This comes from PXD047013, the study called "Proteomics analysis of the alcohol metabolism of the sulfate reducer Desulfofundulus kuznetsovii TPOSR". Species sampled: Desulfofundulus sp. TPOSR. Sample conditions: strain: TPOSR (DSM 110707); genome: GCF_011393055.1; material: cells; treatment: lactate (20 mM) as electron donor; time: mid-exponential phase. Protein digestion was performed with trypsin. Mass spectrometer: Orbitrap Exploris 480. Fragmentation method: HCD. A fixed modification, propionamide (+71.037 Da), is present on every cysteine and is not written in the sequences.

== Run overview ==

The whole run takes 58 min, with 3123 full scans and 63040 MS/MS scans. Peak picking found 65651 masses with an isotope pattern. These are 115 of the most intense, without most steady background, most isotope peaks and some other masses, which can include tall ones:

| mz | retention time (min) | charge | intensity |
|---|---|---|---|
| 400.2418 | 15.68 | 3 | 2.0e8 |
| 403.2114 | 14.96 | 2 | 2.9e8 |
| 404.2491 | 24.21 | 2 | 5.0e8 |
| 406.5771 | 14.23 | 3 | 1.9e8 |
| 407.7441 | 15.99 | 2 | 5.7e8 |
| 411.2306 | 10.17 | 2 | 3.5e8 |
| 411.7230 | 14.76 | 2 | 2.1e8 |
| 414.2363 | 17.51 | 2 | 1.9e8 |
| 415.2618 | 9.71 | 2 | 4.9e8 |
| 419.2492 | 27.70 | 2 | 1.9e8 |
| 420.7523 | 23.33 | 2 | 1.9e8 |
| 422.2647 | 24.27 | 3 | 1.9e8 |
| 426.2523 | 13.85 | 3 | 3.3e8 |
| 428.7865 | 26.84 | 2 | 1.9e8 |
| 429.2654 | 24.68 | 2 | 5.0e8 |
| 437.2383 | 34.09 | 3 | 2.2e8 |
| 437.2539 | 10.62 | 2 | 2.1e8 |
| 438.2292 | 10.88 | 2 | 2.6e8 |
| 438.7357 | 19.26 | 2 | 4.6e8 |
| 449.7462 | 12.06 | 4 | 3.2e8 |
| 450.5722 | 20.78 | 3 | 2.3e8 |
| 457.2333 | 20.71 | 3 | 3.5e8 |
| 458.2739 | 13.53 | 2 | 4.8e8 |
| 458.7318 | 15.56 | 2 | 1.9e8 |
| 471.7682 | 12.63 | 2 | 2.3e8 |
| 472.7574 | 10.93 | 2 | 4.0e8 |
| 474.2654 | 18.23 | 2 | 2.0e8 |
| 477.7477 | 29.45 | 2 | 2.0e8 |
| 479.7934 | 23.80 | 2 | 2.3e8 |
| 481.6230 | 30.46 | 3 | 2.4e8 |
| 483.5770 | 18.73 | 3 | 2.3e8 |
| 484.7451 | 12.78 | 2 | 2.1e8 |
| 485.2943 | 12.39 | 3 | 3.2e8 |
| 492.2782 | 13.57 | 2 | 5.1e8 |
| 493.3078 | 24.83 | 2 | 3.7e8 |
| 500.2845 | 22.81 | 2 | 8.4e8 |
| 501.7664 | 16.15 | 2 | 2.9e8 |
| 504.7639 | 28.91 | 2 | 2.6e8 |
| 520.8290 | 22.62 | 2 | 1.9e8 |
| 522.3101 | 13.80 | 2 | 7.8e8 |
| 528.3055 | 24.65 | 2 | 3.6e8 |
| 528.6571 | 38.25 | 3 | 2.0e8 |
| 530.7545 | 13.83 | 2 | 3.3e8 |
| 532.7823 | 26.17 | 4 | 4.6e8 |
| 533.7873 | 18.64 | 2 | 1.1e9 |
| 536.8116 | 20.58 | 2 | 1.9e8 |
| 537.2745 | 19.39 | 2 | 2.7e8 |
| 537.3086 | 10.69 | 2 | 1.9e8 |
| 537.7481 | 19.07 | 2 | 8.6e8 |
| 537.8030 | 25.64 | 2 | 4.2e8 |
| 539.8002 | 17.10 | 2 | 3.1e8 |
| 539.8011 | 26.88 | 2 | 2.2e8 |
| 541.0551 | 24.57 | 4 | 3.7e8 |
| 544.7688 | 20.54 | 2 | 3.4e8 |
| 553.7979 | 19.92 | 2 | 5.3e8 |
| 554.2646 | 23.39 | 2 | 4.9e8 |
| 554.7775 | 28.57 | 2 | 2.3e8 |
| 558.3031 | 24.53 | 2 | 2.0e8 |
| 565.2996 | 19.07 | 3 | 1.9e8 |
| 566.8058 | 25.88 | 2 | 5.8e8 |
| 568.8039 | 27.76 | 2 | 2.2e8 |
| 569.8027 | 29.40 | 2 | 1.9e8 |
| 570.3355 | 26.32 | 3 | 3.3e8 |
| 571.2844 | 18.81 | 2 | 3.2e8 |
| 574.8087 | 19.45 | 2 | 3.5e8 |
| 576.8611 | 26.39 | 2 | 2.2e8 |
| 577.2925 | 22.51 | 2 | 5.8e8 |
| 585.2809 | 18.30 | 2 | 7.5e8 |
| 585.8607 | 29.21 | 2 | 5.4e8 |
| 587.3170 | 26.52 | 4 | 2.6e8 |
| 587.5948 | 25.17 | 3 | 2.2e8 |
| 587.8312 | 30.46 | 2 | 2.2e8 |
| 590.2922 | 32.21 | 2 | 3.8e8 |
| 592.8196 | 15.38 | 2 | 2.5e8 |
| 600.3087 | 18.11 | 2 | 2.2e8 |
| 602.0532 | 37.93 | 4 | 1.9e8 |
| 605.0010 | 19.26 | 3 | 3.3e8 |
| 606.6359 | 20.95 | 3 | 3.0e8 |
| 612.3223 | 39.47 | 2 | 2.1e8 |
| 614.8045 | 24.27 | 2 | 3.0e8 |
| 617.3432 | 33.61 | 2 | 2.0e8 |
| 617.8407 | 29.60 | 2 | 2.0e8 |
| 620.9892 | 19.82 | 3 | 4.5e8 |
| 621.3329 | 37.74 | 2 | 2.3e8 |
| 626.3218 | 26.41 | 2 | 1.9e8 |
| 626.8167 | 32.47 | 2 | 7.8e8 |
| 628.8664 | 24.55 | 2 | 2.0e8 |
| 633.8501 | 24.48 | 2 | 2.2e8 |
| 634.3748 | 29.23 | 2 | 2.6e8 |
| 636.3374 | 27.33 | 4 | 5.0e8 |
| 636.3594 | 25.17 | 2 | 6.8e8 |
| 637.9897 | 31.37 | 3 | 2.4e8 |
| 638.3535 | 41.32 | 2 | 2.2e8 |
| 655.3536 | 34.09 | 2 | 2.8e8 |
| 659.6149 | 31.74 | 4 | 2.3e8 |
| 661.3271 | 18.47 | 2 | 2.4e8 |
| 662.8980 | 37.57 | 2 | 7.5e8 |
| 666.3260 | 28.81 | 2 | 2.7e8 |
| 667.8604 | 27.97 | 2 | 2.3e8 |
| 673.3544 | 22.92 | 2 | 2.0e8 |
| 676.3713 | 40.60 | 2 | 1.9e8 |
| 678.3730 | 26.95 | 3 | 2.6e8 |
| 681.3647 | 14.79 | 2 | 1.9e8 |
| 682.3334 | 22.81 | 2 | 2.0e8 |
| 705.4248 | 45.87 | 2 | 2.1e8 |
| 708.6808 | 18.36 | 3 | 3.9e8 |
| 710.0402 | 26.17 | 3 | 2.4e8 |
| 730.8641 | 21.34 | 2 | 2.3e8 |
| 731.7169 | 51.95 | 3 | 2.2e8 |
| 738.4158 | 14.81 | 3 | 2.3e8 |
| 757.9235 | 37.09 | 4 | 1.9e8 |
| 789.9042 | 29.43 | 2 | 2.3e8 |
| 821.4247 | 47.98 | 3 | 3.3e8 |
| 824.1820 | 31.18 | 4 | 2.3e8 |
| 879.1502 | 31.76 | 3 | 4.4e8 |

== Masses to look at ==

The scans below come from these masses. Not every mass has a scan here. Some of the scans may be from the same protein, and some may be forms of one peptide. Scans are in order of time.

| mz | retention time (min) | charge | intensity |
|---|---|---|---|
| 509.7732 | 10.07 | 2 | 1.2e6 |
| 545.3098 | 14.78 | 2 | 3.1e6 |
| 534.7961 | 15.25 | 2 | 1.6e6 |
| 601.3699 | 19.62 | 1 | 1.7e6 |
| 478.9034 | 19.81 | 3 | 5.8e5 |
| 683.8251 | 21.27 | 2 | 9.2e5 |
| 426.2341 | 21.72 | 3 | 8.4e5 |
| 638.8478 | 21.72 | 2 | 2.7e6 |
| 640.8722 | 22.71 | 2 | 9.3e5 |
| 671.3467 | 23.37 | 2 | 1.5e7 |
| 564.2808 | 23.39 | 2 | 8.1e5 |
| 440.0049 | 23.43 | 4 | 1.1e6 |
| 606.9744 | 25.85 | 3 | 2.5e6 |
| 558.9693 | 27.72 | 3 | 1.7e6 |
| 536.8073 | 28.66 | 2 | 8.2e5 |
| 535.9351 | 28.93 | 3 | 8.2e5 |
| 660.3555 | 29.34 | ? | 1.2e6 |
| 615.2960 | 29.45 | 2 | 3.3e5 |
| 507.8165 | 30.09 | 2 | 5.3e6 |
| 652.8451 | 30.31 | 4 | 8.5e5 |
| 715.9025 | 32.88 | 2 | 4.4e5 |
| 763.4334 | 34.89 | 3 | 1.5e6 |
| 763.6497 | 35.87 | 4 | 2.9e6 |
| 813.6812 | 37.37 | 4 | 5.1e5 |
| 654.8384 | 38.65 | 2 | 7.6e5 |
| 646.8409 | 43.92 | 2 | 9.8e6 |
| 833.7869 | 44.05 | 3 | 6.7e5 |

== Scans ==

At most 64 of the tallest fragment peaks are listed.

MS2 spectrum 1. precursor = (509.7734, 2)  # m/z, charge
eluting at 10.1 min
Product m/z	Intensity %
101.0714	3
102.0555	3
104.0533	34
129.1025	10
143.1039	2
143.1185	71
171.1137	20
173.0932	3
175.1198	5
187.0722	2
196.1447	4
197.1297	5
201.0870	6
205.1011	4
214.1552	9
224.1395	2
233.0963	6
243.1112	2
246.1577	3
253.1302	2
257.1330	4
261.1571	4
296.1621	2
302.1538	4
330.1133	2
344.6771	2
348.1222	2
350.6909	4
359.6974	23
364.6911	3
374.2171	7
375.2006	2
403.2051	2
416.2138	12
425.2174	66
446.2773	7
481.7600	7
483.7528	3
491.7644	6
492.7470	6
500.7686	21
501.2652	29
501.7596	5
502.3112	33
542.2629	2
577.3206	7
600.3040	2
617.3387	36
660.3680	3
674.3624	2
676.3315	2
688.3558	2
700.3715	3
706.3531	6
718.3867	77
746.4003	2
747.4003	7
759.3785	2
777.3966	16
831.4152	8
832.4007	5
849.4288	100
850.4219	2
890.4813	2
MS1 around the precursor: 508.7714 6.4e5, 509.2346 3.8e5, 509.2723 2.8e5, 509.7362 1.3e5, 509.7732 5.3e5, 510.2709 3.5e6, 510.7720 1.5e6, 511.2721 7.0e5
Best hit: QLAEMGKGGK
Probability correct: 0.99
Source protein: Signal recognition particle protein (ffh, A0A1M6KU80, Desulfofundulus thermosubterraneus)
Peak labels:
101.07,a1
102.06,immonium E
104.05,immonium M
129.10,y1-H2O
214.16,a2
224.14,b2-H2O
261.16,y3
296.16,b3-NH3
344.68,y7-H2O^2
446.28,y5
500.77,precursor-H2O^2
501.27,precursor-NH3^2
577.32,y6
688.36,y7-H2O
706.35,y7
759.38,y8-H2O
777.40,y8
890.48,y9

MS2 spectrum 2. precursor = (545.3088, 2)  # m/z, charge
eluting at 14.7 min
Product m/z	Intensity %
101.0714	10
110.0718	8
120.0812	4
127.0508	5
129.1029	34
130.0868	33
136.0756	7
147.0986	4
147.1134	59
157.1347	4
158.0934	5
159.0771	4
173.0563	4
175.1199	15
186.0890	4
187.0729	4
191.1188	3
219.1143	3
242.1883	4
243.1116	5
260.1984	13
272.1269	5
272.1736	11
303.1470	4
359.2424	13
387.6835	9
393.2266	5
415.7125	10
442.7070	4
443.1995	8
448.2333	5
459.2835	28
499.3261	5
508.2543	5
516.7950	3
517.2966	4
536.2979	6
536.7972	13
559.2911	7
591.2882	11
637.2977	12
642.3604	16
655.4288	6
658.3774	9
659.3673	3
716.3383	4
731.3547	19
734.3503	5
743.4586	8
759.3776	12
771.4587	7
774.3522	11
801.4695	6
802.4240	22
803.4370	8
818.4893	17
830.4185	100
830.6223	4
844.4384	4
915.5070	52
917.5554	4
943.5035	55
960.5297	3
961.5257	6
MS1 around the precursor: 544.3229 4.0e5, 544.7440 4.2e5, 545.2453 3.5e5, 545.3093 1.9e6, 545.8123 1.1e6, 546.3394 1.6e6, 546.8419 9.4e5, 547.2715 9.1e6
Best hit: GDVYRPAAIK
Probability correct: 0.99
Source protein: Signal recognition particle protein (ffh, A0A1M6KU80, Desulfofundulus thermosubterraneus)
Peak labels:
129.10,y1-H2O
130.09,y1-NH3
136.08,immonium Y
147.11,y1
173.06,b2
242.19,y2-H2O
260.20,y2
272.13,b3
415.71,b8^2
459.28,y8^2
499.33,y5
516.80,y9^2
517.30,y9^2+i
536.30,precursor-H2O^2
536.80,precursor-NH3^2
591.29,b5
655.43,y6
759.38,b7
801.47,y7-NH3
802.42,a8
818.49,y7
830.42,b8
915.51,a9
917.56,y8
943.50,b9

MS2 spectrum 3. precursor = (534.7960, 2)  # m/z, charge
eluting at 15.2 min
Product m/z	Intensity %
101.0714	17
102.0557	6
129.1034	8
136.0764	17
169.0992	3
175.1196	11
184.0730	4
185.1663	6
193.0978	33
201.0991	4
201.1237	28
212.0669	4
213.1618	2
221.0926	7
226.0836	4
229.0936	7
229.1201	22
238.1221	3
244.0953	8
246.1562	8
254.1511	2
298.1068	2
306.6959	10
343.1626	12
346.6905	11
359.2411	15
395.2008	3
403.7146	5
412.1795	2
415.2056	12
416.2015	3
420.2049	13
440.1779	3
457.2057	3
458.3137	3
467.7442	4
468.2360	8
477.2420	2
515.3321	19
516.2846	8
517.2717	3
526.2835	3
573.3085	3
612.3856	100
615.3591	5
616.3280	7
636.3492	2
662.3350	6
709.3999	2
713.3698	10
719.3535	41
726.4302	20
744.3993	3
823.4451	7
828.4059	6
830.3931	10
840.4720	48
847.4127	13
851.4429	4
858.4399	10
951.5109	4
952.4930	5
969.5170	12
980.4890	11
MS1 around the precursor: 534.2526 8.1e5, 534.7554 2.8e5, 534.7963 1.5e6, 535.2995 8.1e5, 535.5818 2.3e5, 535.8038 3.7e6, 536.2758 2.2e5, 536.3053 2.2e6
Best hit: VENNPGVLAR
Probability correct: 0.99
Source protein: Acetolactate synthase small subunit (SAMN02745219_01103, A0A1M6E5A2, Desulfofundulus thermosubterraneus)
Peak labels:
102.06,immonium E
175.12,y1
185.17,internal-VL-CO
201.10,internal-NN-CO
201.12,a2
213.16,internal-VL
226.08,internal-EN-H2O
229.09,internal-NN
229.12,b2
244.10,internal-EN
246.16,y2
254.15,internal-PGV
306.70,y6^2
343.16,b3
359.24,y3
440.18,b4-NH3
457.21,b4
458.31,y4
515.33,y5
526.28,precursor-NH3^2
612.39,y6
709.40,y7-NH3
726.43,y7
840.47,y8
951.51,y9-H2O
952.49,y9-NH3
969.52,y9

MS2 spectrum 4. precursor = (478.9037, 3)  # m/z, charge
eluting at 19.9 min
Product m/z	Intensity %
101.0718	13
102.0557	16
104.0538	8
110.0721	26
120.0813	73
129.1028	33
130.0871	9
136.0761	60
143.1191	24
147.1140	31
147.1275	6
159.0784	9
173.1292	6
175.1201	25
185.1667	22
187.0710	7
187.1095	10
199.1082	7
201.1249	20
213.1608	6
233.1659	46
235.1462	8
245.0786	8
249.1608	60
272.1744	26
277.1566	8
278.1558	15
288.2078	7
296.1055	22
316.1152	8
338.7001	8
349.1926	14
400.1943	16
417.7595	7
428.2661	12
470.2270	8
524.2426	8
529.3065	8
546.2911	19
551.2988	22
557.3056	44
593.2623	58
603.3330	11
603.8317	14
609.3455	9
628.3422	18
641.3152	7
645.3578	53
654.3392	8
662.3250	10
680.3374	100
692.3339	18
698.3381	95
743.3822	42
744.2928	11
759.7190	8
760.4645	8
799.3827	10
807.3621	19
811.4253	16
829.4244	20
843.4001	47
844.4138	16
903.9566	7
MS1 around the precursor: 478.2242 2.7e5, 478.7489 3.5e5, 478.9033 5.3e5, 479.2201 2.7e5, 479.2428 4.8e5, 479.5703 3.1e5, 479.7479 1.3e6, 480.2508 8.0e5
Best hit: GRLTEADVDEAMK
Probability correct: 0.99
Source protein: Signal recognition particle protein (ffh, A0A1M6KU80, Desulfofundulus thermosubterraneus)
Peak labels:
102.06,immonium E
104.05,immonium M
129.10,y1-H2O
130.09,y1-NH3
147.11,y1
278.16,y2
316.12,internal-EAD
349.19,y3
428.27,b4
470.23,b9-H2O^2
557.31,b5
593.26,y5
628.34,b6
680.34,y12-H2O^2
692.33,y6
743.38,b7
807.36,y7

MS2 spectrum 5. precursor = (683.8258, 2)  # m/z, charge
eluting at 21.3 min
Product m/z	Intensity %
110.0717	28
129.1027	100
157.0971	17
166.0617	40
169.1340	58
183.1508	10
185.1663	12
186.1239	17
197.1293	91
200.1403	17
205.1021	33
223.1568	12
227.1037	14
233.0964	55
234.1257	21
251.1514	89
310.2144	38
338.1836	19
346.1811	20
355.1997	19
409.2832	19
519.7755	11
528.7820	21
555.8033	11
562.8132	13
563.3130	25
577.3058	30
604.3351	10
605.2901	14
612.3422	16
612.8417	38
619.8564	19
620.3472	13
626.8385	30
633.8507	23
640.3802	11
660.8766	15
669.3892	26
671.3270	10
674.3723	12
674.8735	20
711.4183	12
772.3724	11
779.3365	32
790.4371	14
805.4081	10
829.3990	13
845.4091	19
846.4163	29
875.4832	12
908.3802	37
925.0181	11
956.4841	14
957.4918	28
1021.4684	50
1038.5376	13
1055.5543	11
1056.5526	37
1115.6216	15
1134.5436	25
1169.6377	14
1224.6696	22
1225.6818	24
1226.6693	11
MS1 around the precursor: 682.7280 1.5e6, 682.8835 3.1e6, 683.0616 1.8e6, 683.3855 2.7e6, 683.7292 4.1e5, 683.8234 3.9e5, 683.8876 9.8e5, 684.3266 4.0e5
Best hit: TMILECTGNEGK
Probability correct: 0.90
Source protein: Acetolactate synthase small subunit (SAMN02745219_01103, A0A1M6E5A2, Desulfofundulus thermosubterraneus)
Peak labels:
129.10,y1-H2O
186.12,y2-H2O
205.10,a2
233.10,b2
346.18,b3
605.29,y6
779.34,y7
908.38,y8
1021.47,y9
1134.54,y10

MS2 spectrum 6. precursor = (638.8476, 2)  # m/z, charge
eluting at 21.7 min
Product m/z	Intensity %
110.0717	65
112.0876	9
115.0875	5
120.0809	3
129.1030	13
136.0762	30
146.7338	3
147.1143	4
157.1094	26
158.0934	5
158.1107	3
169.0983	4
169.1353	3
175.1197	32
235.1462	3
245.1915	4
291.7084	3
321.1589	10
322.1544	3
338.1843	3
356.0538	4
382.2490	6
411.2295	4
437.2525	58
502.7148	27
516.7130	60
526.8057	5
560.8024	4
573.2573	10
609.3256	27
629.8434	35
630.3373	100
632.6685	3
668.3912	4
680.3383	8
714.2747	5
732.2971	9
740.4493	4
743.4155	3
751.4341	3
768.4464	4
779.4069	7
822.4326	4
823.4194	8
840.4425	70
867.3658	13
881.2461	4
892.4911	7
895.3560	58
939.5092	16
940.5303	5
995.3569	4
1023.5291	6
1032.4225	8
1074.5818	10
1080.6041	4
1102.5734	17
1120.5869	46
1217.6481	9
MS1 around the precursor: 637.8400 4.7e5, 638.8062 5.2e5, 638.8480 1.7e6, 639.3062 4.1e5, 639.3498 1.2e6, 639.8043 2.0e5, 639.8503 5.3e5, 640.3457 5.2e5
Best hit: RPMLVAGDVYR
Probability correct: 0.99
Source protein: Signal recognition particle protein (ffh, A0A1M6KU80, Desulfofundulus thermosubterraneus)
Peak labels:
112.09,immonium R-NH3
136.08,immonium Y
157.11,y1-H2O
158.09,y1-NH3
158.11,y1-H2O+i
175.12,y1
321.16,y2-NH3
338.18,y2
437.25,y3
629.84,precursor-H2O^2
630.34,precursor-NH3^2
668.39,b6
680.34,y6
779.41,y7
822.43,b8-H2O
823.42,b8-NH3
840.44,b8
892.49,y8
939.51,b9
1023.53,y9
1074.58,a10
1102.57,b10
1120.59,y10

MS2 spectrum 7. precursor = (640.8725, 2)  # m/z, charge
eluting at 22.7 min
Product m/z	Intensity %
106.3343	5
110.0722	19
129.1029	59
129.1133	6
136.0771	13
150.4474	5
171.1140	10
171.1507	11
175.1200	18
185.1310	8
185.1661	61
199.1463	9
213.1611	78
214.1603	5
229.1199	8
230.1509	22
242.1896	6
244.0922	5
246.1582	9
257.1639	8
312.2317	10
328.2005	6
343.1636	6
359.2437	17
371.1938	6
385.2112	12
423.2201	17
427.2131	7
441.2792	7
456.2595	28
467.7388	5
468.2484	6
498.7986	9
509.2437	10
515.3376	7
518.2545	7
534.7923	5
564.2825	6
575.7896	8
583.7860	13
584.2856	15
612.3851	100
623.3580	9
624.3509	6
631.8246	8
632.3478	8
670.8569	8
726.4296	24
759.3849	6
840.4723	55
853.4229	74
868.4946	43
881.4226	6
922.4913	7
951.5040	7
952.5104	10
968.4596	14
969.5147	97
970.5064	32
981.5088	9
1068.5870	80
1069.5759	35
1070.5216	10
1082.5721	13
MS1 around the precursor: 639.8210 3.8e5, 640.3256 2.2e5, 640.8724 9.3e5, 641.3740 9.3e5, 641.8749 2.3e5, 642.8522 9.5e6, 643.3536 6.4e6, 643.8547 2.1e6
Against scan 3, this peptide measures about 212.15 Da heavier. Shared peaks include that scan's y1, y2, y3, y5, y6, y7, y8 and y9. Shifted by that mass: that scan's b2 to 441.28 (b4 here).
Best hit: VLVENNPGVLAR
Probability correct: 0.99
Source protein: Acetolactate synthase small subunit (SAMN02745219_01103, A0A1M6E5A2, Desulfofundulus thermosubterraneus)
Peak labels:
129.11,immonium R
175.12,y1
185.13,internal-LA
185.17,a2
213.16,b2
229.12,internal-VE
244.09,internal-EN
246.16,y2
312.23,b3
343.16,internal-VEN
359.24,y3
441.28,b4
515.34,y5
534.79,y10^2
612.39,y6
726.43,y7
840.47,y8
922.49,b9
951.50,y9-H2O
969.51,y9
1068.59,y10

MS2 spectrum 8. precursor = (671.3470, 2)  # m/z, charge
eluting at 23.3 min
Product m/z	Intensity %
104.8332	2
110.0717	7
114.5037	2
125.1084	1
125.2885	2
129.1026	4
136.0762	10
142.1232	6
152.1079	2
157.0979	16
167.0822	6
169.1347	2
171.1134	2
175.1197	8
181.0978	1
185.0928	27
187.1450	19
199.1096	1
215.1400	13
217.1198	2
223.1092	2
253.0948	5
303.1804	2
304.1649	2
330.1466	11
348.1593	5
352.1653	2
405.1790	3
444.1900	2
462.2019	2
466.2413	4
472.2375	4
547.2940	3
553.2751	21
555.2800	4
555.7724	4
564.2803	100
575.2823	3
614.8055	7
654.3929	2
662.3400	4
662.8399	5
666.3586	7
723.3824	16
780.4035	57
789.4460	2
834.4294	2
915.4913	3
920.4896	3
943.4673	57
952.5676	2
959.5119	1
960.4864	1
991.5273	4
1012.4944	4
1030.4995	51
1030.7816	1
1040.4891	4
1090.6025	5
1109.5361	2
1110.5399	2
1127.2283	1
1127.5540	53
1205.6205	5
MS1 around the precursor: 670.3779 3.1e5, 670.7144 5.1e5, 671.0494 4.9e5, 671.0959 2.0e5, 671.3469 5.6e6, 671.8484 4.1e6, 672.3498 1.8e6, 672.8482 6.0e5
Best hit: LTPSYGGISYQR
Probability correct: 0.99
Source protein: Formate dehydrogenase (NADP) alpha subunit (SAMN02745219_03250, A0A1M6LVE9, Desulfofundulus thermosubterraneus)
Peak labels:
136.08,immonium Y
157.10,internal-PS-CO
167.08,internal-PS-H2O
171.11,internal-GI
175.12,y1
181.10,internal-TP-H2O
185.09,internal-PS
187.15,a2
199.11,internal-TP
215.14,b2
303.18,y2
330.15,internal-PSY-H2O
348.16,internal-PSY
405.18,internal-PSYG
462.20,internal-PSYGG
466.24,y3
472.24,y8^2
553.28,y4
555.28,y10-H2O^2
555.77,y10-NH3^2
564.28,y10^2
575.28,internal-PSYGGI
614.81,y11^2
662.34,precursor-H2O^2
662.84,precursor-NH3^2
666.36,y5
723.38,y6
780.40,y7
943.47,y8
1012.49,y9-H2O
1030.50,y9
1109.54,y10-H2O
1110.54,y10-H2O+i
1127.55,y10
Looks chimeric with: HDVAMTGEITLR/2 at m/z 671.85, with b2 253.09, b3 352.17, y7 789.45, y8 920.49, y9 991.53, y10 1090.60, y11 1205.62

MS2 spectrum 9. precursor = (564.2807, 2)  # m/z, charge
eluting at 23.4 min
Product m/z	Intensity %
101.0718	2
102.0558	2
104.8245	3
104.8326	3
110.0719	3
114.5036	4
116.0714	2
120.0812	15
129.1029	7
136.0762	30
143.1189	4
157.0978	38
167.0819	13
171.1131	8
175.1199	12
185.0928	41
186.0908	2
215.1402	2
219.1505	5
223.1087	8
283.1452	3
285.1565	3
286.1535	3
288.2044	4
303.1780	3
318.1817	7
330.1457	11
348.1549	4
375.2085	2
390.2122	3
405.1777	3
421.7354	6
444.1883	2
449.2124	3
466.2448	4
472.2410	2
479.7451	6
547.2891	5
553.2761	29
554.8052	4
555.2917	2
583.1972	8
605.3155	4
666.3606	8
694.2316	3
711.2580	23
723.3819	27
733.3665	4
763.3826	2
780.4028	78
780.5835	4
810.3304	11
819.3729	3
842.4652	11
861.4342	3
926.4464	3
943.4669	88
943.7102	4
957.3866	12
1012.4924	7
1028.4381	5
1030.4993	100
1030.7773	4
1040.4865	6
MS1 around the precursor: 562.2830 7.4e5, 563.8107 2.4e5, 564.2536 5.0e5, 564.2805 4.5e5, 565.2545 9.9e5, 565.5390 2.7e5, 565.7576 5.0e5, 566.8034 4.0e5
Relative to scan 8, this peptide measures about 214.13 Da lighter. The two peak together, so the shorter may have broken off the longer in the ion source. Recurring here: scan 8's y3, y4, y5, y6, y7, y8, y8^2 and y9.
Best hit: PSYGGISYQR
Probability correct: 0.99
Source protein: Formate dehydrogenase (NADP) alpha subunit (SAMN02745219_03250, A0A1M6LVE9, Desulfofundulus thermosubterraneus)
Peak labels:
101.07,immonium Q
136.08,immonium Y
143.12,internal-GI-CO
157.10,a2
167.08,b2-H2O
171.11,internal-GI
175.12,y1
185.09,b2
286.15,y2-NH3
303.18,y2
330.15,b3-H2O
348.15,b3
405.18,b4
444.19,b5-H2O
449.21,y3-NH3
466.24,y3
472.24,y8^2
553.28,y4
666.36,y5
723.38,y6
763.38,y7-NH3
780.40,y7
926.45,y8-NH3
943.47,y8
1012.49,y9-H2O
1030.50,y9

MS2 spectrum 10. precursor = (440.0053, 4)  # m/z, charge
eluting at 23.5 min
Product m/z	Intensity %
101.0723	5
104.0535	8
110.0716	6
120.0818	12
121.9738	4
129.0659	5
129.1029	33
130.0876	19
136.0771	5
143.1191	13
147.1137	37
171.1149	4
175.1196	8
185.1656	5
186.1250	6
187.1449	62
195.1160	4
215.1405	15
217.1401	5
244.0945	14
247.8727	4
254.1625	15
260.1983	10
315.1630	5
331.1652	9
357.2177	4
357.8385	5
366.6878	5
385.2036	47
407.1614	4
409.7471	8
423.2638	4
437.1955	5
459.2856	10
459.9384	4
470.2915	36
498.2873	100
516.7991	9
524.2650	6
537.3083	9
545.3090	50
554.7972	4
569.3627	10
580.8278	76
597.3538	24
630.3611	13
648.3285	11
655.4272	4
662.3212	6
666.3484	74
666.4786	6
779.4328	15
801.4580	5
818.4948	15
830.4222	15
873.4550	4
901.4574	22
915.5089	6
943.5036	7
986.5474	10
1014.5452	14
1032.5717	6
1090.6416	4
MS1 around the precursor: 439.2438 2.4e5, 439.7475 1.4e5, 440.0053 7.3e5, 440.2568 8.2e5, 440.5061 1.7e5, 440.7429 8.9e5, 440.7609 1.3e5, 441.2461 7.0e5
Against scan 2, this peptide measures about 667.39 Da heavier. The peaks in common include scan 2's y1, y2, y6, y7, y8^2 and y9^2.
Best hit: RPMLVAGDVYRPAAIK
Probability correct: 0.99
Source protein: Signal recognition particle protein (ffh, A0A1M6KU80, Desulfofundulus thermosubterraneus)
Peak labels:
101.07,internal-AG-CO
104.05,immonium M
129.07,internal-AG
129.10,y1-H2O
130.09,y1-NH3
136.08,immonium Y
143.12,internal-VA-CO
147.11,y1
171.11,internal-VA
244.09,internal-AGD
254.16,b2
260.20,y2
385.20,b3
409.75,y7^2
459.29,y8^2
470.29,a4
498.29,b4
516.80,y9^2
545.31,y10^2
569.36,a5
580.83,y11^2
597.35,b5
630.36,y12^2
655.43,y6
801.46,y7-NH3
818.49,y7

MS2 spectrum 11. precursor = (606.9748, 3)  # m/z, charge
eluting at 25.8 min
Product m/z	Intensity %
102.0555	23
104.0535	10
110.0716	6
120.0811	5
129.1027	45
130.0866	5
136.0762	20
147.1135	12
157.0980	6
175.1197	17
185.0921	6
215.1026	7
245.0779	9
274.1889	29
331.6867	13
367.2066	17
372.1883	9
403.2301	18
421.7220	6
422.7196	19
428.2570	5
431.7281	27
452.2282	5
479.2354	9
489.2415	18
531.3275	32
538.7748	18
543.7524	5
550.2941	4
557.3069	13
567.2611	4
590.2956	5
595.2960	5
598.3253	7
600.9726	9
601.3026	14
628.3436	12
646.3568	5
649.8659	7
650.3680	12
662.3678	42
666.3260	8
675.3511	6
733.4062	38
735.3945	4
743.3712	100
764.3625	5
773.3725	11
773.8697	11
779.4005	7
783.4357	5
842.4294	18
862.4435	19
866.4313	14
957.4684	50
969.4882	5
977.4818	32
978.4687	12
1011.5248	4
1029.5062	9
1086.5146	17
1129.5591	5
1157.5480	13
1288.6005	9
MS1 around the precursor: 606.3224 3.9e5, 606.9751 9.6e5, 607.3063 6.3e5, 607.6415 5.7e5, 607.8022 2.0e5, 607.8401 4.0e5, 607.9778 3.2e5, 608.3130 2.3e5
Relative to scan 4, the neutral mass is about 384.21 Da heavier. Recurring here: scan 4's b4, b5, b6 and b7. Moved by the same mass: scan 4's y1 to 531.33 (y4 here), y2 to 662.37 (y5 here), y3 to 733.41 (y6 here), y5 to 977.48 (y8 here).
Best hit: GRLTEADVDEAMKEVR
Probability correct: 0.99
Source protein: Signal recognition particle protein (ffh, A0A1M6KU80, Desulfofundulus thermosubterraneus)
Peak labels:
102.06,immonium E
104.05,immonium M
175.12,y1
215.10,internal-DV
245.08,internal-DE
274.19,y2
331.69,y5^2
367.21,y6^2
372.19,b7^2
403.23,y3
421.72,b8^2
422.72,y7-H2O^2
428.26,b4
431.73,y7^2
479.24,b9^2
489.24,y8^2
531.33,y4
538.77,y9^2
543.75,b10^2
557.31,b5
600.97,precursor-H2O^3
601.30,precursor-NH3^3
628.34,b6
662.37,y5
733.41,y6
743.37,b7
764.36,b14-H2O^2
773.37,b14^2
773.87,b14^2+i
842.43,b8
862.44,y7
957.47,b9
977.48,y8
1086.51,b10
1129.56,a11
1157.55,b11
1288.60,b12

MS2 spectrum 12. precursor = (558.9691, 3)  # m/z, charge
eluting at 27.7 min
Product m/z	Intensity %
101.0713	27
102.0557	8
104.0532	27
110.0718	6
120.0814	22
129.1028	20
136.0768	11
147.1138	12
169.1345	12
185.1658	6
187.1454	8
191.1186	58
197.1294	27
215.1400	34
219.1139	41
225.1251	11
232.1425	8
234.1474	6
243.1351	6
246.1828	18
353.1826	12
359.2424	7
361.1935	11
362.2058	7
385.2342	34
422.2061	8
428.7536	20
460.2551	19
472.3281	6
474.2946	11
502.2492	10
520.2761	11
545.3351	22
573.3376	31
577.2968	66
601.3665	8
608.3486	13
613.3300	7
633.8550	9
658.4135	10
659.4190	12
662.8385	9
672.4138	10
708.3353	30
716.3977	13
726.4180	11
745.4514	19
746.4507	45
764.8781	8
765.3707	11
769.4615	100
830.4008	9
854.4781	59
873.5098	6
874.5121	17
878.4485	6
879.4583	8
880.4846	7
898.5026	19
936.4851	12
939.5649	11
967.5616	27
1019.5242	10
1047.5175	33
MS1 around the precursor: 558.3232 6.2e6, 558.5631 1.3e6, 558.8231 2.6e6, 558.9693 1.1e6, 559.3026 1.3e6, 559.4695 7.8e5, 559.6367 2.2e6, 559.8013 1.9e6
Best hit: IVRDELAGLMGGTQSK
Probability correct: 0.99
Source protein: Signal recognition particle protein (ffh, A0A1M6KU80, Desulfofundulus thermosubterraneus)
Peak labels:
101.07,immonium Q
102.06,immonium E
104.05,immonium M
129.10,y1-H2O
147.11,y1
185.17,a2
234.15,y2
362.21,y3
520.28,y5
577.30,y6
613.33,b5
708.34,y7
726.42,b6
854.48,b8
878.45,y9
939.56,a9
967.56,b9

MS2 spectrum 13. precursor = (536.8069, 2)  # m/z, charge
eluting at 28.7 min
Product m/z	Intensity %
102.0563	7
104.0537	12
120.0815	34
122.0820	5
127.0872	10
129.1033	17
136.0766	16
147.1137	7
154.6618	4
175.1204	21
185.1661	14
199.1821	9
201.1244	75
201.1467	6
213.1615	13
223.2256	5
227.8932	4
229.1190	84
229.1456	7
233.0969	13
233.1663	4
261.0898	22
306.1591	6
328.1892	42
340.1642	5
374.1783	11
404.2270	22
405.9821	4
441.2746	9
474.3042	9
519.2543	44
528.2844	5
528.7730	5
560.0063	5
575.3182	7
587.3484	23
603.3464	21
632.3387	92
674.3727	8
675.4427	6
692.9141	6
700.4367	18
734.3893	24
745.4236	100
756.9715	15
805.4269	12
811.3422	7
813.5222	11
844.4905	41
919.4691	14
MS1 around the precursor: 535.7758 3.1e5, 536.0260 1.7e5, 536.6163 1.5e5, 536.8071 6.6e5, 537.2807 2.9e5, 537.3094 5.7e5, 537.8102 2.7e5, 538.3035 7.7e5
Best hit: DLVIIDTAGR
Probability correct: 0.99
Source protein: Signal recognition particle protein (ffh, A0A1M6KU80, Desulfofundulus thermosubterraneus)
Peak labels:
175.12,y1
185.17,internal-LV-CO
201.12,a2
213.16,internal-LV
229.12,b2
328.19,b3
404.23,y4
441.27,b4
519.25,y5
632.34,y6
745.42,y7
844.49,y8

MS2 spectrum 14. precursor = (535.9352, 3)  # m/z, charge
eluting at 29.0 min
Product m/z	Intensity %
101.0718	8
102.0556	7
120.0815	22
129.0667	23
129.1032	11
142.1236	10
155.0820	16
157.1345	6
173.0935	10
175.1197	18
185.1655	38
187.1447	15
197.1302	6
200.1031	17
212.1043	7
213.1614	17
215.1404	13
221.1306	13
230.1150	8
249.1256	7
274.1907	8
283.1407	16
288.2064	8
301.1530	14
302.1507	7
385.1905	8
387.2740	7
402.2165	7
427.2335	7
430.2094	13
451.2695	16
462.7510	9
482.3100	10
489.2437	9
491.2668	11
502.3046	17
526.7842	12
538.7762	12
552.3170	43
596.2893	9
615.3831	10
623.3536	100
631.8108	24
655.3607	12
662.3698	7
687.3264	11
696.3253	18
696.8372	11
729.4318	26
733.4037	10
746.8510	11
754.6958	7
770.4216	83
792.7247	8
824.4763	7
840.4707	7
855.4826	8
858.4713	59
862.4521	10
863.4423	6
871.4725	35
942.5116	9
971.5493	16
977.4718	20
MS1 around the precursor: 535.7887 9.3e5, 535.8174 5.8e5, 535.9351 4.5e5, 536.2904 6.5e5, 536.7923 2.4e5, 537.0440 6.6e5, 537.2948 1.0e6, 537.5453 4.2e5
Compared with scan 11, this peptide measures about 213.12 Da lighter. The peaks in common include that scan's y1, y2, y5, y6, y7, y8, y8^2 and y9^2. Moved by the same mass: that scan's b4 to 215.14 (b2 here).
Best hit: LTEADVDEAMKEVR
Probability correct: 0.99
Source protein: Signal recognition particle protein (ffh, A0A1M6KU80, Desulfofundulus thermosubterraneus)
Peak labels:
102.06,immonium E
175.12,y1
187.14,a2
197.13,b2-H2O
215.14,b2
274.19,y2
489.24,y8^2
538.78,y9^2
596.29,y10^2
631.81,y11^2
662.37,y5
687.33,y12-H2O^2
696.33,y12^2
733.40,y6
746.85,y13^2
862.45,y7
977.47,y8

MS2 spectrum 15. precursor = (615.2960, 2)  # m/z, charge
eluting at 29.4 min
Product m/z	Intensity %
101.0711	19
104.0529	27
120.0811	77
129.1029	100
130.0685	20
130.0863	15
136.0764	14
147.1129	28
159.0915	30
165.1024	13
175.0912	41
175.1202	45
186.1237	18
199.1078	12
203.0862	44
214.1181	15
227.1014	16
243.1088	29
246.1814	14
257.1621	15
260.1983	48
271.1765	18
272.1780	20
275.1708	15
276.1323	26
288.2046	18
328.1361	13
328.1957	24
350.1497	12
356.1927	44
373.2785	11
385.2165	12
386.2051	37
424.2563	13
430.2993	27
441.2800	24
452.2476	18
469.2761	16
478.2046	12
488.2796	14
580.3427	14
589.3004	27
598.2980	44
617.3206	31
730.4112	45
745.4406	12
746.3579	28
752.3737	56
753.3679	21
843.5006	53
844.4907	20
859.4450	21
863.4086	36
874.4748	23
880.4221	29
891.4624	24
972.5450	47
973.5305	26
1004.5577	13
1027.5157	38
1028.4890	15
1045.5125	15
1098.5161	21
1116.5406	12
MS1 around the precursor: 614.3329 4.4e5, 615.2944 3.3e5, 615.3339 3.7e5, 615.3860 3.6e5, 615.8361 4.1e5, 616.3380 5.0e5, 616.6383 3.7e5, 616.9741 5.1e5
Best hit: MAFQYWQQK
Probability correct: 0.99
Source protein: Adenosylmethionine-8-amino-7-oxononanoate aminotransferase (bioA, A0A6N7INK6, Desulfofundulus thermobenzoicus)
Peak labels:
101.07,immonium Q
104.05,immonium M
120.08,immonium F
129.10,y1-H2O
130.09,y1-NH3
136.08,immonium Y
147.11,y1
159.09,immonium W
175.09,a2
203.09,b2
275.17,y2
350.15,b3
385.22,y3-H2O
386.21,y3-NH3
478.20,b4
589.30,y4
752.37,y5
863.41,y6-NH3
880.42,y6
1027.52,y7
1098.52,y8

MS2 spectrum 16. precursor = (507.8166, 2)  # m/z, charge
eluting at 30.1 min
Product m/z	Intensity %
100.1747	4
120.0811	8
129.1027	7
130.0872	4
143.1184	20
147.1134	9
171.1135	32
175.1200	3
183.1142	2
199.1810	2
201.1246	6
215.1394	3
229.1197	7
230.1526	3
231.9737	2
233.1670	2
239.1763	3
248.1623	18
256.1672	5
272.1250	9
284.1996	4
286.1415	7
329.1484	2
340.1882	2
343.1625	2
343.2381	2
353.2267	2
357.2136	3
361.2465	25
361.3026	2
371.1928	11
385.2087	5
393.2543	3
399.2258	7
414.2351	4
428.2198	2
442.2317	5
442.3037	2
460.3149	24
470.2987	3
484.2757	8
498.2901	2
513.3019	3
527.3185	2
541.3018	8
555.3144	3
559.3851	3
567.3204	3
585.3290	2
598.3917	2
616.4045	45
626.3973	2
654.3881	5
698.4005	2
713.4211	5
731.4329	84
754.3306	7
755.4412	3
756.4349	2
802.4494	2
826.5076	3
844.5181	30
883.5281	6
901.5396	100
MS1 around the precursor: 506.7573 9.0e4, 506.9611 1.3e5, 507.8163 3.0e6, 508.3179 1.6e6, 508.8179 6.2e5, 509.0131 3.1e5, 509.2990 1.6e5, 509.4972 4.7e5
Best hit: LGLDGVVLTK
Probability correct: 0.99
Source protein: Signal recognition particle protein (ffh, A0A1M6KU80, Desulfofundulus thermosubterraneus)
Peak labels:
129.10,y1-H2O
130.09,y1-NH3
143.12,a2
147.11,y1
171.11,b2
201.12,internal-LD-CO
215.14,internal-LT
229.12,internal-LD
230.15,y2-H2O
248.16,y2
256.17,internal-GVV
272.13,internal-DGV
284.20,b3
286.14,internal-GLD
343.16,internal-GLDG
343.24,y3-H2O
357.21,y7-H2O^2
361.25,y3
371.19,internal-DGVV
385.21,internal-LDGV
399.23,b4
442.30,y4-H2O
460.31,y4
527.32,a6
555.31,b6
559.39,y5
598.39,y6-H2O
616.40,y6
654.39,b7
713.42,y7-H2O
731.43,y7
826.51,y8-H2O
844.52,y8
883.53,y9-H2O
901.54,y9

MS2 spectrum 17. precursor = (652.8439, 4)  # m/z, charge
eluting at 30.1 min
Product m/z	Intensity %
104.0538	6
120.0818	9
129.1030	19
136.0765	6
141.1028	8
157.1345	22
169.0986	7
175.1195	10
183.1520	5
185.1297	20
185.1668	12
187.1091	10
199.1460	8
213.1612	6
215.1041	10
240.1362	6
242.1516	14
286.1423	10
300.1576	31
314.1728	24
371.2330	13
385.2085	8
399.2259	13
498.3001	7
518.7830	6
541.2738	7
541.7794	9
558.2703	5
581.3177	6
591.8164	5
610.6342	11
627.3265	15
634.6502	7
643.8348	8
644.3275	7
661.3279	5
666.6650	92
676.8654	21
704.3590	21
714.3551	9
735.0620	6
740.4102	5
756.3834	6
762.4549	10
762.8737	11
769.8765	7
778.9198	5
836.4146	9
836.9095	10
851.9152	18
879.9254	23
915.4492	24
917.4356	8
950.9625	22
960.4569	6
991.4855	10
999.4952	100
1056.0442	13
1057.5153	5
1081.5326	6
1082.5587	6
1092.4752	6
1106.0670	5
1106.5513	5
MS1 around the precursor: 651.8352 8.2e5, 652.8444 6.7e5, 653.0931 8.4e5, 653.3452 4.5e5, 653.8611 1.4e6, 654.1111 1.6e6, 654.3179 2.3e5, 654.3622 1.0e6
Best hit: LADVVLPAASFAEKDGTFTNTERR
Probability correct: 0.99
Source protein: Formate dehydrogenase (NADP) alpha subunit (SAMN02745219_03250, A0A1M6LVE9, Desulfofundulus thermosubterraneus)
Peak labels:
120.08,immonium F
141.10,internal-PA-CO
157.13,a2
169.10,internal-PA
175.12,y1
185.13,b2
185.17,internal-VL-CO
187.11,internal-DV-CO
199.15,internal-VV
213.16,internal-VL
215.10,internal-DV
240.14,internal-PAA
286.14,internal-ADV
300.16,b3
314.17,internal-DVV
371.23,a4
385.21,internal-ADVV
399.23,b4
498.30,b5
541.27,y9^2
541.78,y9^2+i
610.63,y16^3
666.67,y18^3
704.36,y19^3
762.87,y13^2
836.41,y14^2
836.91,y14^2+i
879.93,y15^2
915.45,y16^2
950.96,y17^2
999.50,y18^2
1056.04,y19^2
1081.53,y9

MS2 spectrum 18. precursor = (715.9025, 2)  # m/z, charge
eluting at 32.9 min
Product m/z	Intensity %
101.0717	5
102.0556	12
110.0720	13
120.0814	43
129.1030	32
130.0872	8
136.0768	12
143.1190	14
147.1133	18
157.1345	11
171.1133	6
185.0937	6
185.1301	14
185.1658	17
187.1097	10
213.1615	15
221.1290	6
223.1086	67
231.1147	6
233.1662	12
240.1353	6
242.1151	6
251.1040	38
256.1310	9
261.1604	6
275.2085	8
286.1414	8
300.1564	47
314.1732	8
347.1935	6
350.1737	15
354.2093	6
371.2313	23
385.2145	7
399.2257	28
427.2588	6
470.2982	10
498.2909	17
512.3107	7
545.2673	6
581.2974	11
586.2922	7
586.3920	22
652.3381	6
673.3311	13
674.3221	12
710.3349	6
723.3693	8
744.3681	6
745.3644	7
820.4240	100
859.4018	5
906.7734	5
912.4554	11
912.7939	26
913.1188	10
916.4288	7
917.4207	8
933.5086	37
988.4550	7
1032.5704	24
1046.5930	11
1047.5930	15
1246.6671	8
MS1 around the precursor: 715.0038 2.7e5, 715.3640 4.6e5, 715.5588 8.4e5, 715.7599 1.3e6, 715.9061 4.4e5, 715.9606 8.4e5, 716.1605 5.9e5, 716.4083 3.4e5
Compared with scan 17, the neutral mass is about 1177.56 Da lighter. The peaks in common include that scan's b2, b3, b4 and b5.
Best hit: LADVVLPAASFAEK
Probability correct: 0.99
Source protein: Formate dehydrogenase (NADP) alpha subunit (SAMN02745219_03250, A0A1M6LVE9, Desulfofundulus thermosubterraneus)
Peak labels:
102.06,immonium E
120.08,immonium F
129.10,y1-H2O
130.09,y1-NH3
147.11,y1
157.13,a2
185.13,b2
185.17,internal-VL-CO
213.16,internal-VL
240.14,internal-PAA
286.14,internal-ADV
300.16,b3
314.17,internal-DVV
347.19,y3
371.23,a4
399.23,b4
427.26,internal-DVVL
470.30,a5
498.29,b5
581.30,y5
652.34,y6
723.37,y7
820.42,y8
933.51,y9
1032.57,y10
1246.67,y12

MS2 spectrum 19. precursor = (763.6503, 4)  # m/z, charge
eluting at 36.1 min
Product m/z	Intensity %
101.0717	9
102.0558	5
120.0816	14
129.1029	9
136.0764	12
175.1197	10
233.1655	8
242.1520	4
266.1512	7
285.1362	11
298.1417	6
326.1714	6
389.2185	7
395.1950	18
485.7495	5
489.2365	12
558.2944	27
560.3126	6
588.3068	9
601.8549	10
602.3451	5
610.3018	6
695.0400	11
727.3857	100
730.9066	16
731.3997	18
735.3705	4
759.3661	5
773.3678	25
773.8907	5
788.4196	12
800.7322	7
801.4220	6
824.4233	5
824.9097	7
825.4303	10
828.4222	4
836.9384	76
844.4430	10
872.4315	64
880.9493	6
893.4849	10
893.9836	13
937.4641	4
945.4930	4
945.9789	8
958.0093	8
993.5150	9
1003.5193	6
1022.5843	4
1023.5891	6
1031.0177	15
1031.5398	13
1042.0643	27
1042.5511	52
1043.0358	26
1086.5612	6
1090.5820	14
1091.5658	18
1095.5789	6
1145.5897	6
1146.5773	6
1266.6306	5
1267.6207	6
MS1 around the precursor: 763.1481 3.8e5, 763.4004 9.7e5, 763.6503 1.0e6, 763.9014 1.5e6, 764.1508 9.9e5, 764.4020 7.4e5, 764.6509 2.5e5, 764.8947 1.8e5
Best hit: FHPVEYVPPAELPDEEYPLILNTGRR
Probability correct: 0.99
Source protein: Formate dehydrogenase (NADP) alpha subunit (SAMN02745219_03250, A0A1M6LVE9, Desulfofundulus thermosubterraneus)
Peak labels:
102.06,immonium E
120.08,immonium F
136.08,immonium Y
175.12,y1
266.15,internal-PPA
285.14,b2
298.14,internal-PAE
326.17,internal-PVE
395.20,internal-PPAE
489.24,internal-PVEY
558.29,y14^3
588.31,internal-PVEYV
601.85,y10^2
610.30,b5
695.04,y18^3
727.39,y19^3
730.91,y12^2
773.37,b6
788.42,y13^2
828.42,y14-NH3^2
836.94,y14^2
844.44,a7
872.43,b7
893.48,y15^2
893.98,y15^2+i
958.01,y16^2
993.52,y17^2
1042.06,y18^2
1090.58,y19^2
1266.63,b11

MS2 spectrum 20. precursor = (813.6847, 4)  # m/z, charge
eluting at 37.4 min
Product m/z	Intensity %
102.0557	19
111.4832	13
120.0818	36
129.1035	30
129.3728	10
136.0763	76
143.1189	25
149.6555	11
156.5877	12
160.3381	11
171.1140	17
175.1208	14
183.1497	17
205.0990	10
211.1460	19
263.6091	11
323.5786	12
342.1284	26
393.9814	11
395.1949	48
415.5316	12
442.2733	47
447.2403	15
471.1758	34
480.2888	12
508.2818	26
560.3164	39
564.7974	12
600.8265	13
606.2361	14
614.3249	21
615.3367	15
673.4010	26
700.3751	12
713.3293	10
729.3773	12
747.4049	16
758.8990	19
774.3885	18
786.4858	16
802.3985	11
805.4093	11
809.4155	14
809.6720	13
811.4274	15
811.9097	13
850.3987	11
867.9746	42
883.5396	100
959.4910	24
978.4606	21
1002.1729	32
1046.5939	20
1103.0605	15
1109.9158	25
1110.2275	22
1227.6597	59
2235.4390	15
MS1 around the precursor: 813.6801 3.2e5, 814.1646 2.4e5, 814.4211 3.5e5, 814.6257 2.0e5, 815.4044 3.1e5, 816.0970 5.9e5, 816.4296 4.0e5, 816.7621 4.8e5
Best hit: GLGKFHPVEYVPPAELPDEEYPLILNTGR selected as M+1
Probability correct: 0.90
Source protein: Formate dehydrogenase (NADP) alpha subunit (SAMN02745219_03250, A0A1M6LVE9, Desulfofundulus thermosubterraneus)
Peak labels:
102.06,immonium E
120.08,immonium F
136.08,immonium Y
143.12,a2
171.11,b2
175.12,y1
183.15,internal-LP-CO
211.15,internal-LP
342.13,internal-PDE
395.19,internal-PPAE
442.27,y8^2
471.18,internal-PDEE
508.28,internal-PPAEL
560.32,y5
564.80,b10^2
614.32,b11^2
673.40,y6
758.90,y13^2
786.49,y7
811.43,b15^2
867.97,b16^2
883.54,y8
1046.59,y9
1103.06,b20^2
1227.66,b11

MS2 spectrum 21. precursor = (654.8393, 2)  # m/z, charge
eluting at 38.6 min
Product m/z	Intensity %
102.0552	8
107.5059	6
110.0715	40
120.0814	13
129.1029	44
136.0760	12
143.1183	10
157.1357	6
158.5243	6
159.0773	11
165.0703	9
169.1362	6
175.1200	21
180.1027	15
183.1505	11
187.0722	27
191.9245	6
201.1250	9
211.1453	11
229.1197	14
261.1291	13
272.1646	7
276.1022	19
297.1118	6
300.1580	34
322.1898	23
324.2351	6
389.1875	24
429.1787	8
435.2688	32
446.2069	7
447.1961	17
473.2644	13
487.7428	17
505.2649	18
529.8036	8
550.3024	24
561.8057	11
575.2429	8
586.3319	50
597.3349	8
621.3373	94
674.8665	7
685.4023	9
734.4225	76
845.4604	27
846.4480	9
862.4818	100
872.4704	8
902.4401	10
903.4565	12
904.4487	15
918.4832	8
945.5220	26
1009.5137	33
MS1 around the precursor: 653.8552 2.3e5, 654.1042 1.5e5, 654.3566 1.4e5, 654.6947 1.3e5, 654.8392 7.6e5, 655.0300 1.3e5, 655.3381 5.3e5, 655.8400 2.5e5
Best hit: GEIM(+15.99)QIADIFR
Probability correct: 0.99
Source protein: Acetolactate synthase small subunit (SAMN02745219_01103, A0A1M6E5A2, Desulfofundulus thermosubterraneus)
Peak labels:
102.06,immonium E
120.08,immonium F
159.08,a2
175.12,y1
187.07,b2
201.13,internal-DI-CO
229.12,internal-DI
261.13,internal-IM(+15.99)
272.16,a3
276.10,internal-M(+15.99)Q
300.16,b3
322.19,y2
389.19,internal-IM(+15.99)Q
429.18,b4-H2O
435.27,y3
447.20,b4
473.26,y8-CH4SO^2
505.26,y8^2
529.80,y9-CH4SO^2
550.30,y4
561.81,y9^2
621.34,y5
734.42,y6
845.46,y7-NH3
862.48,y7
945.52,y8-CH4SO
1009.51,y8

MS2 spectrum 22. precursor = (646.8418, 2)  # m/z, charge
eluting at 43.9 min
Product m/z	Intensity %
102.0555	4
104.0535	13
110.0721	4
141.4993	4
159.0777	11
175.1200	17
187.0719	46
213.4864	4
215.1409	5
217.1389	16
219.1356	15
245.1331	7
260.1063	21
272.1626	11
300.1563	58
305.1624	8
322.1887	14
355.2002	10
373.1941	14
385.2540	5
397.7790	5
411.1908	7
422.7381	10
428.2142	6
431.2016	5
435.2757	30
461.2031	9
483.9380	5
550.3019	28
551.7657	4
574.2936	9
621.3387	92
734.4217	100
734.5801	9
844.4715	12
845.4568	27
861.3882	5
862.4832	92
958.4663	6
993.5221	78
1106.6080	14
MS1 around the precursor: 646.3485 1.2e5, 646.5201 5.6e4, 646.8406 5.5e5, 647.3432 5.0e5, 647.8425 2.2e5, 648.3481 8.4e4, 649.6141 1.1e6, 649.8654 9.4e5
Against scan 21, this peptide measures about 15.99 Da lighter. Recurring here: scan 21's b3, y1, y2, y3, y4, y5, y6 and y7. Shifted by that mass: that scan's b4 to 431.20, y8 to 993.52.
Best hit: GEIMQIADIFR
Probability correct: 0.99
Source protein: Acetolactate synthase small subunit (SAMN02745219_01103, A0A1M6E5A2, Desulfofundulus thermosubterraneus)
Peak labels:
102.06,immonium E
104.05,immonium M
159.08,a2
175.12,y1
187.07,b2
217.14,internal-IM-CO
245.13,internal-IM
260.11,internal-MQ
272.16,a3
300.16,b3
305.16,y2-NH3
322.19,y2
373.19,internal-IMQ
422.74,y7-H2O^2
428.21,internal-QIAD
431.20,b4
435.28,y3
550.30,y4
621.34,y5
734.42,y6
844.47,y7-H2O
845.46,y7-NH3
862.48,y7
993.52,y8
1106.61,y9

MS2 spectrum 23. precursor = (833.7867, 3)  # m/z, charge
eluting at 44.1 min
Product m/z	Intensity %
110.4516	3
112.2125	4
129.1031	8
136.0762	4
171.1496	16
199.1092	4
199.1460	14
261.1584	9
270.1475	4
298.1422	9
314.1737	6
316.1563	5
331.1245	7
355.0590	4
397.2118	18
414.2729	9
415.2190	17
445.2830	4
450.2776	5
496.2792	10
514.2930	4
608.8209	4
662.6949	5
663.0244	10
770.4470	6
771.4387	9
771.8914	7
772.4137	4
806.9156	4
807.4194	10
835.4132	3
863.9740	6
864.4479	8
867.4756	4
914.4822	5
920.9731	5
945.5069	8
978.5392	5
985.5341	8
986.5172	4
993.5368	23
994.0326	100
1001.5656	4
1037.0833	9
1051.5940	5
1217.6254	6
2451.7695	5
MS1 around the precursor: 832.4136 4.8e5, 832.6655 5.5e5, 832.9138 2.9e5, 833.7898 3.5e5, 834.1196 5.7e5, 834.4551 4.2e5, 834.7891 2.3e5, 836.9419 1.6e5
Best hit: VVDTVPPGVVFTSFHFPEVAINK
Probability correct: 0.90
Source protein: Formate dehydrogenase (NADP) alpha subunit (SAMN02745219_03250, A0A1M6LVE9, Desulfofundulus thermosubterraneus)
Peak labels:
129.10,y1-H2O
171.15,a2
199.15,b2
261.16,y2
314.17,b3
397.21,b4-H2O
415.22,b4
445.28,y4
450.28,internal-PPGVV
496.28,b5-H2O
514.29,b5
770.45,y7
993.54,y18^2

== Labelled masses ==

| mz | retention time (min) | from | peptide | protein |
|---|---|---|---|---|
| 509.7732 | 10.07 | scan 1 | QLAEMGKGGK | ffh |
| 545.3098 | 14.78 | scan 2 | GDVYRPAAIK | ffh |
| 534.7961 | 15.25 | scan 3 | VENNPGVLAR | Acetolactate synthase small subunit (A0A1M6E5A2) |
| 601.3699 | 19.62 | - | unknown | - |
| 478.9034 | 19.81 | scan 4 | GRLTEADVDEAMK | ffh |
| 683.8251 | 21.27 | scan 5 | TMILECTGNEGK | Acetolactate synthase small subunit (A0A1M6E5A2) |
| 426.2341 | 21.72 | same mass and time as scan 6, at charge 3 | RPMLVAGDVYR | ffh |
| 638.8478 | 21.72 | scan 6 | RPMLVAGDVYR | ffh |
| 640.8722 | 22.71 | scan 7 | VLVENNPGVLAR | Acetolactate synthase small subunit (A0A1M6E5A2) |
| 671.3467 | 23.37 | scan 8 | LTPSYGGISYQR | Formate dehydrogenase (NADP) alpha subunit (A0A1M6LVE9) |
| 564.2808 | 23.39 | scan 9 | PSYGGISYQR | Formate dehydrogenase (NADP) alpha subunit (A0A1M6LVE9) |
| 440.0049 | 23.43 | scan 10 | RPMLVAGDVYRPAAIK | ffh |
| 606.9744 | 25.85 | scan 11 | GRLTEADVDEAMKEVR | ffh |
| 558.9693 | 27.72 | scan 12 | IVRDELAGLMGGTQSK | ffh |
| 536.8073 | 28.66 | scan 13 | DLVIIDTAGR | ffh |
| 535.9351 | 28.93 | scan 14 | LTEADVDEAMKEVR | ffh |
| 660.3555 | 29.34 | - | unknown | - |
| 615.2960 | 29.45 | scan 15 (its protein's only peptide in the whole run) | MAFQYWQQK | bioA (rests on one peptide) |
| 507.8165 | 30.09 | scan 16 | LGLDGVVLTK | ffh |
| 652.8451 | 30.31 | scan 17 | LADVVLPAASFAEKDGTFTNTERR | Formate dehydrogenase (NADP) alpha subunit (A0A1M6LVE9) |
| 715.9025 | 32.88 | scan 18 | LADVVLPAASFAEK | Formate dehydrogenase (NADP) alpha subunit (A0A1M6LVE9) |
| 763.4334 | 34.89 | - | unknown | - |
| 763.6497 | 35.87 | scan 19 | FHPVEYVPPAELPDEEYPLILNTGRR | Formate dehydrogenase (NADP) alpha subunit (A0A1M6LVE9) |
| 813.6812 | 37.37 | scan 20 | GLGKFHPVEYVPPAELPDEEYPLILNTGR selected as M+1 | Formate dehydrogenase (NADP) alpha subunit (A0A1M6LVE9) |
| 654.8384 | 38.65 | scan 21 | GEIM(+15.99)QIADIFR | Acetolactate synthase small subunit (A0A1M6E5A2) |
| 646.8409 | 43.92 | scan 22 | GEIMQIADIFR | Acetolactate synthase small subunit (A0A1M6E5A2) |
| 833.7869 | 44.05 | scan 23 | VVDTVPPGVVFTSFHFPEVAINK | Formate dehydrogenase (NADP) alpha subunit (A0A1M6LVE9) |

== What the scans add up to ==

- Scans 1, 2, 4, 6, 10, 11, 12, 13, 14 and 16: 10 peptides of Signal recognition particle protein (ffh, A0A1M6KU80, Desulfofundulus thermosubterraneus). These scans cover residues 12-27, 69-84, 122-137, 176-185, 231-240 and 420-429 of its 447 residues.
- Scans 3, 5, 7, 21 and 22: 4 peptides of Acetolactate synthase small subunit (SAMN02745219_01103, A0A1M6E5A2, Desulfofundulus thermosubterraneus). These scans cover residues 7-18, 99-109 and 119-130 of its 172 residues.
- Scans 8, 9, 17, 18, 19, 20 and 23: 7 peptides of Formate dehydrogenase (NADP) alpha subunit (SAMN02745219_03250, A0A1M6LVE9, Desulfofundulus thermosubterraneus). These scans cover residues 282-305, 352-363, 392-421 and 479-501 of its 527 residues.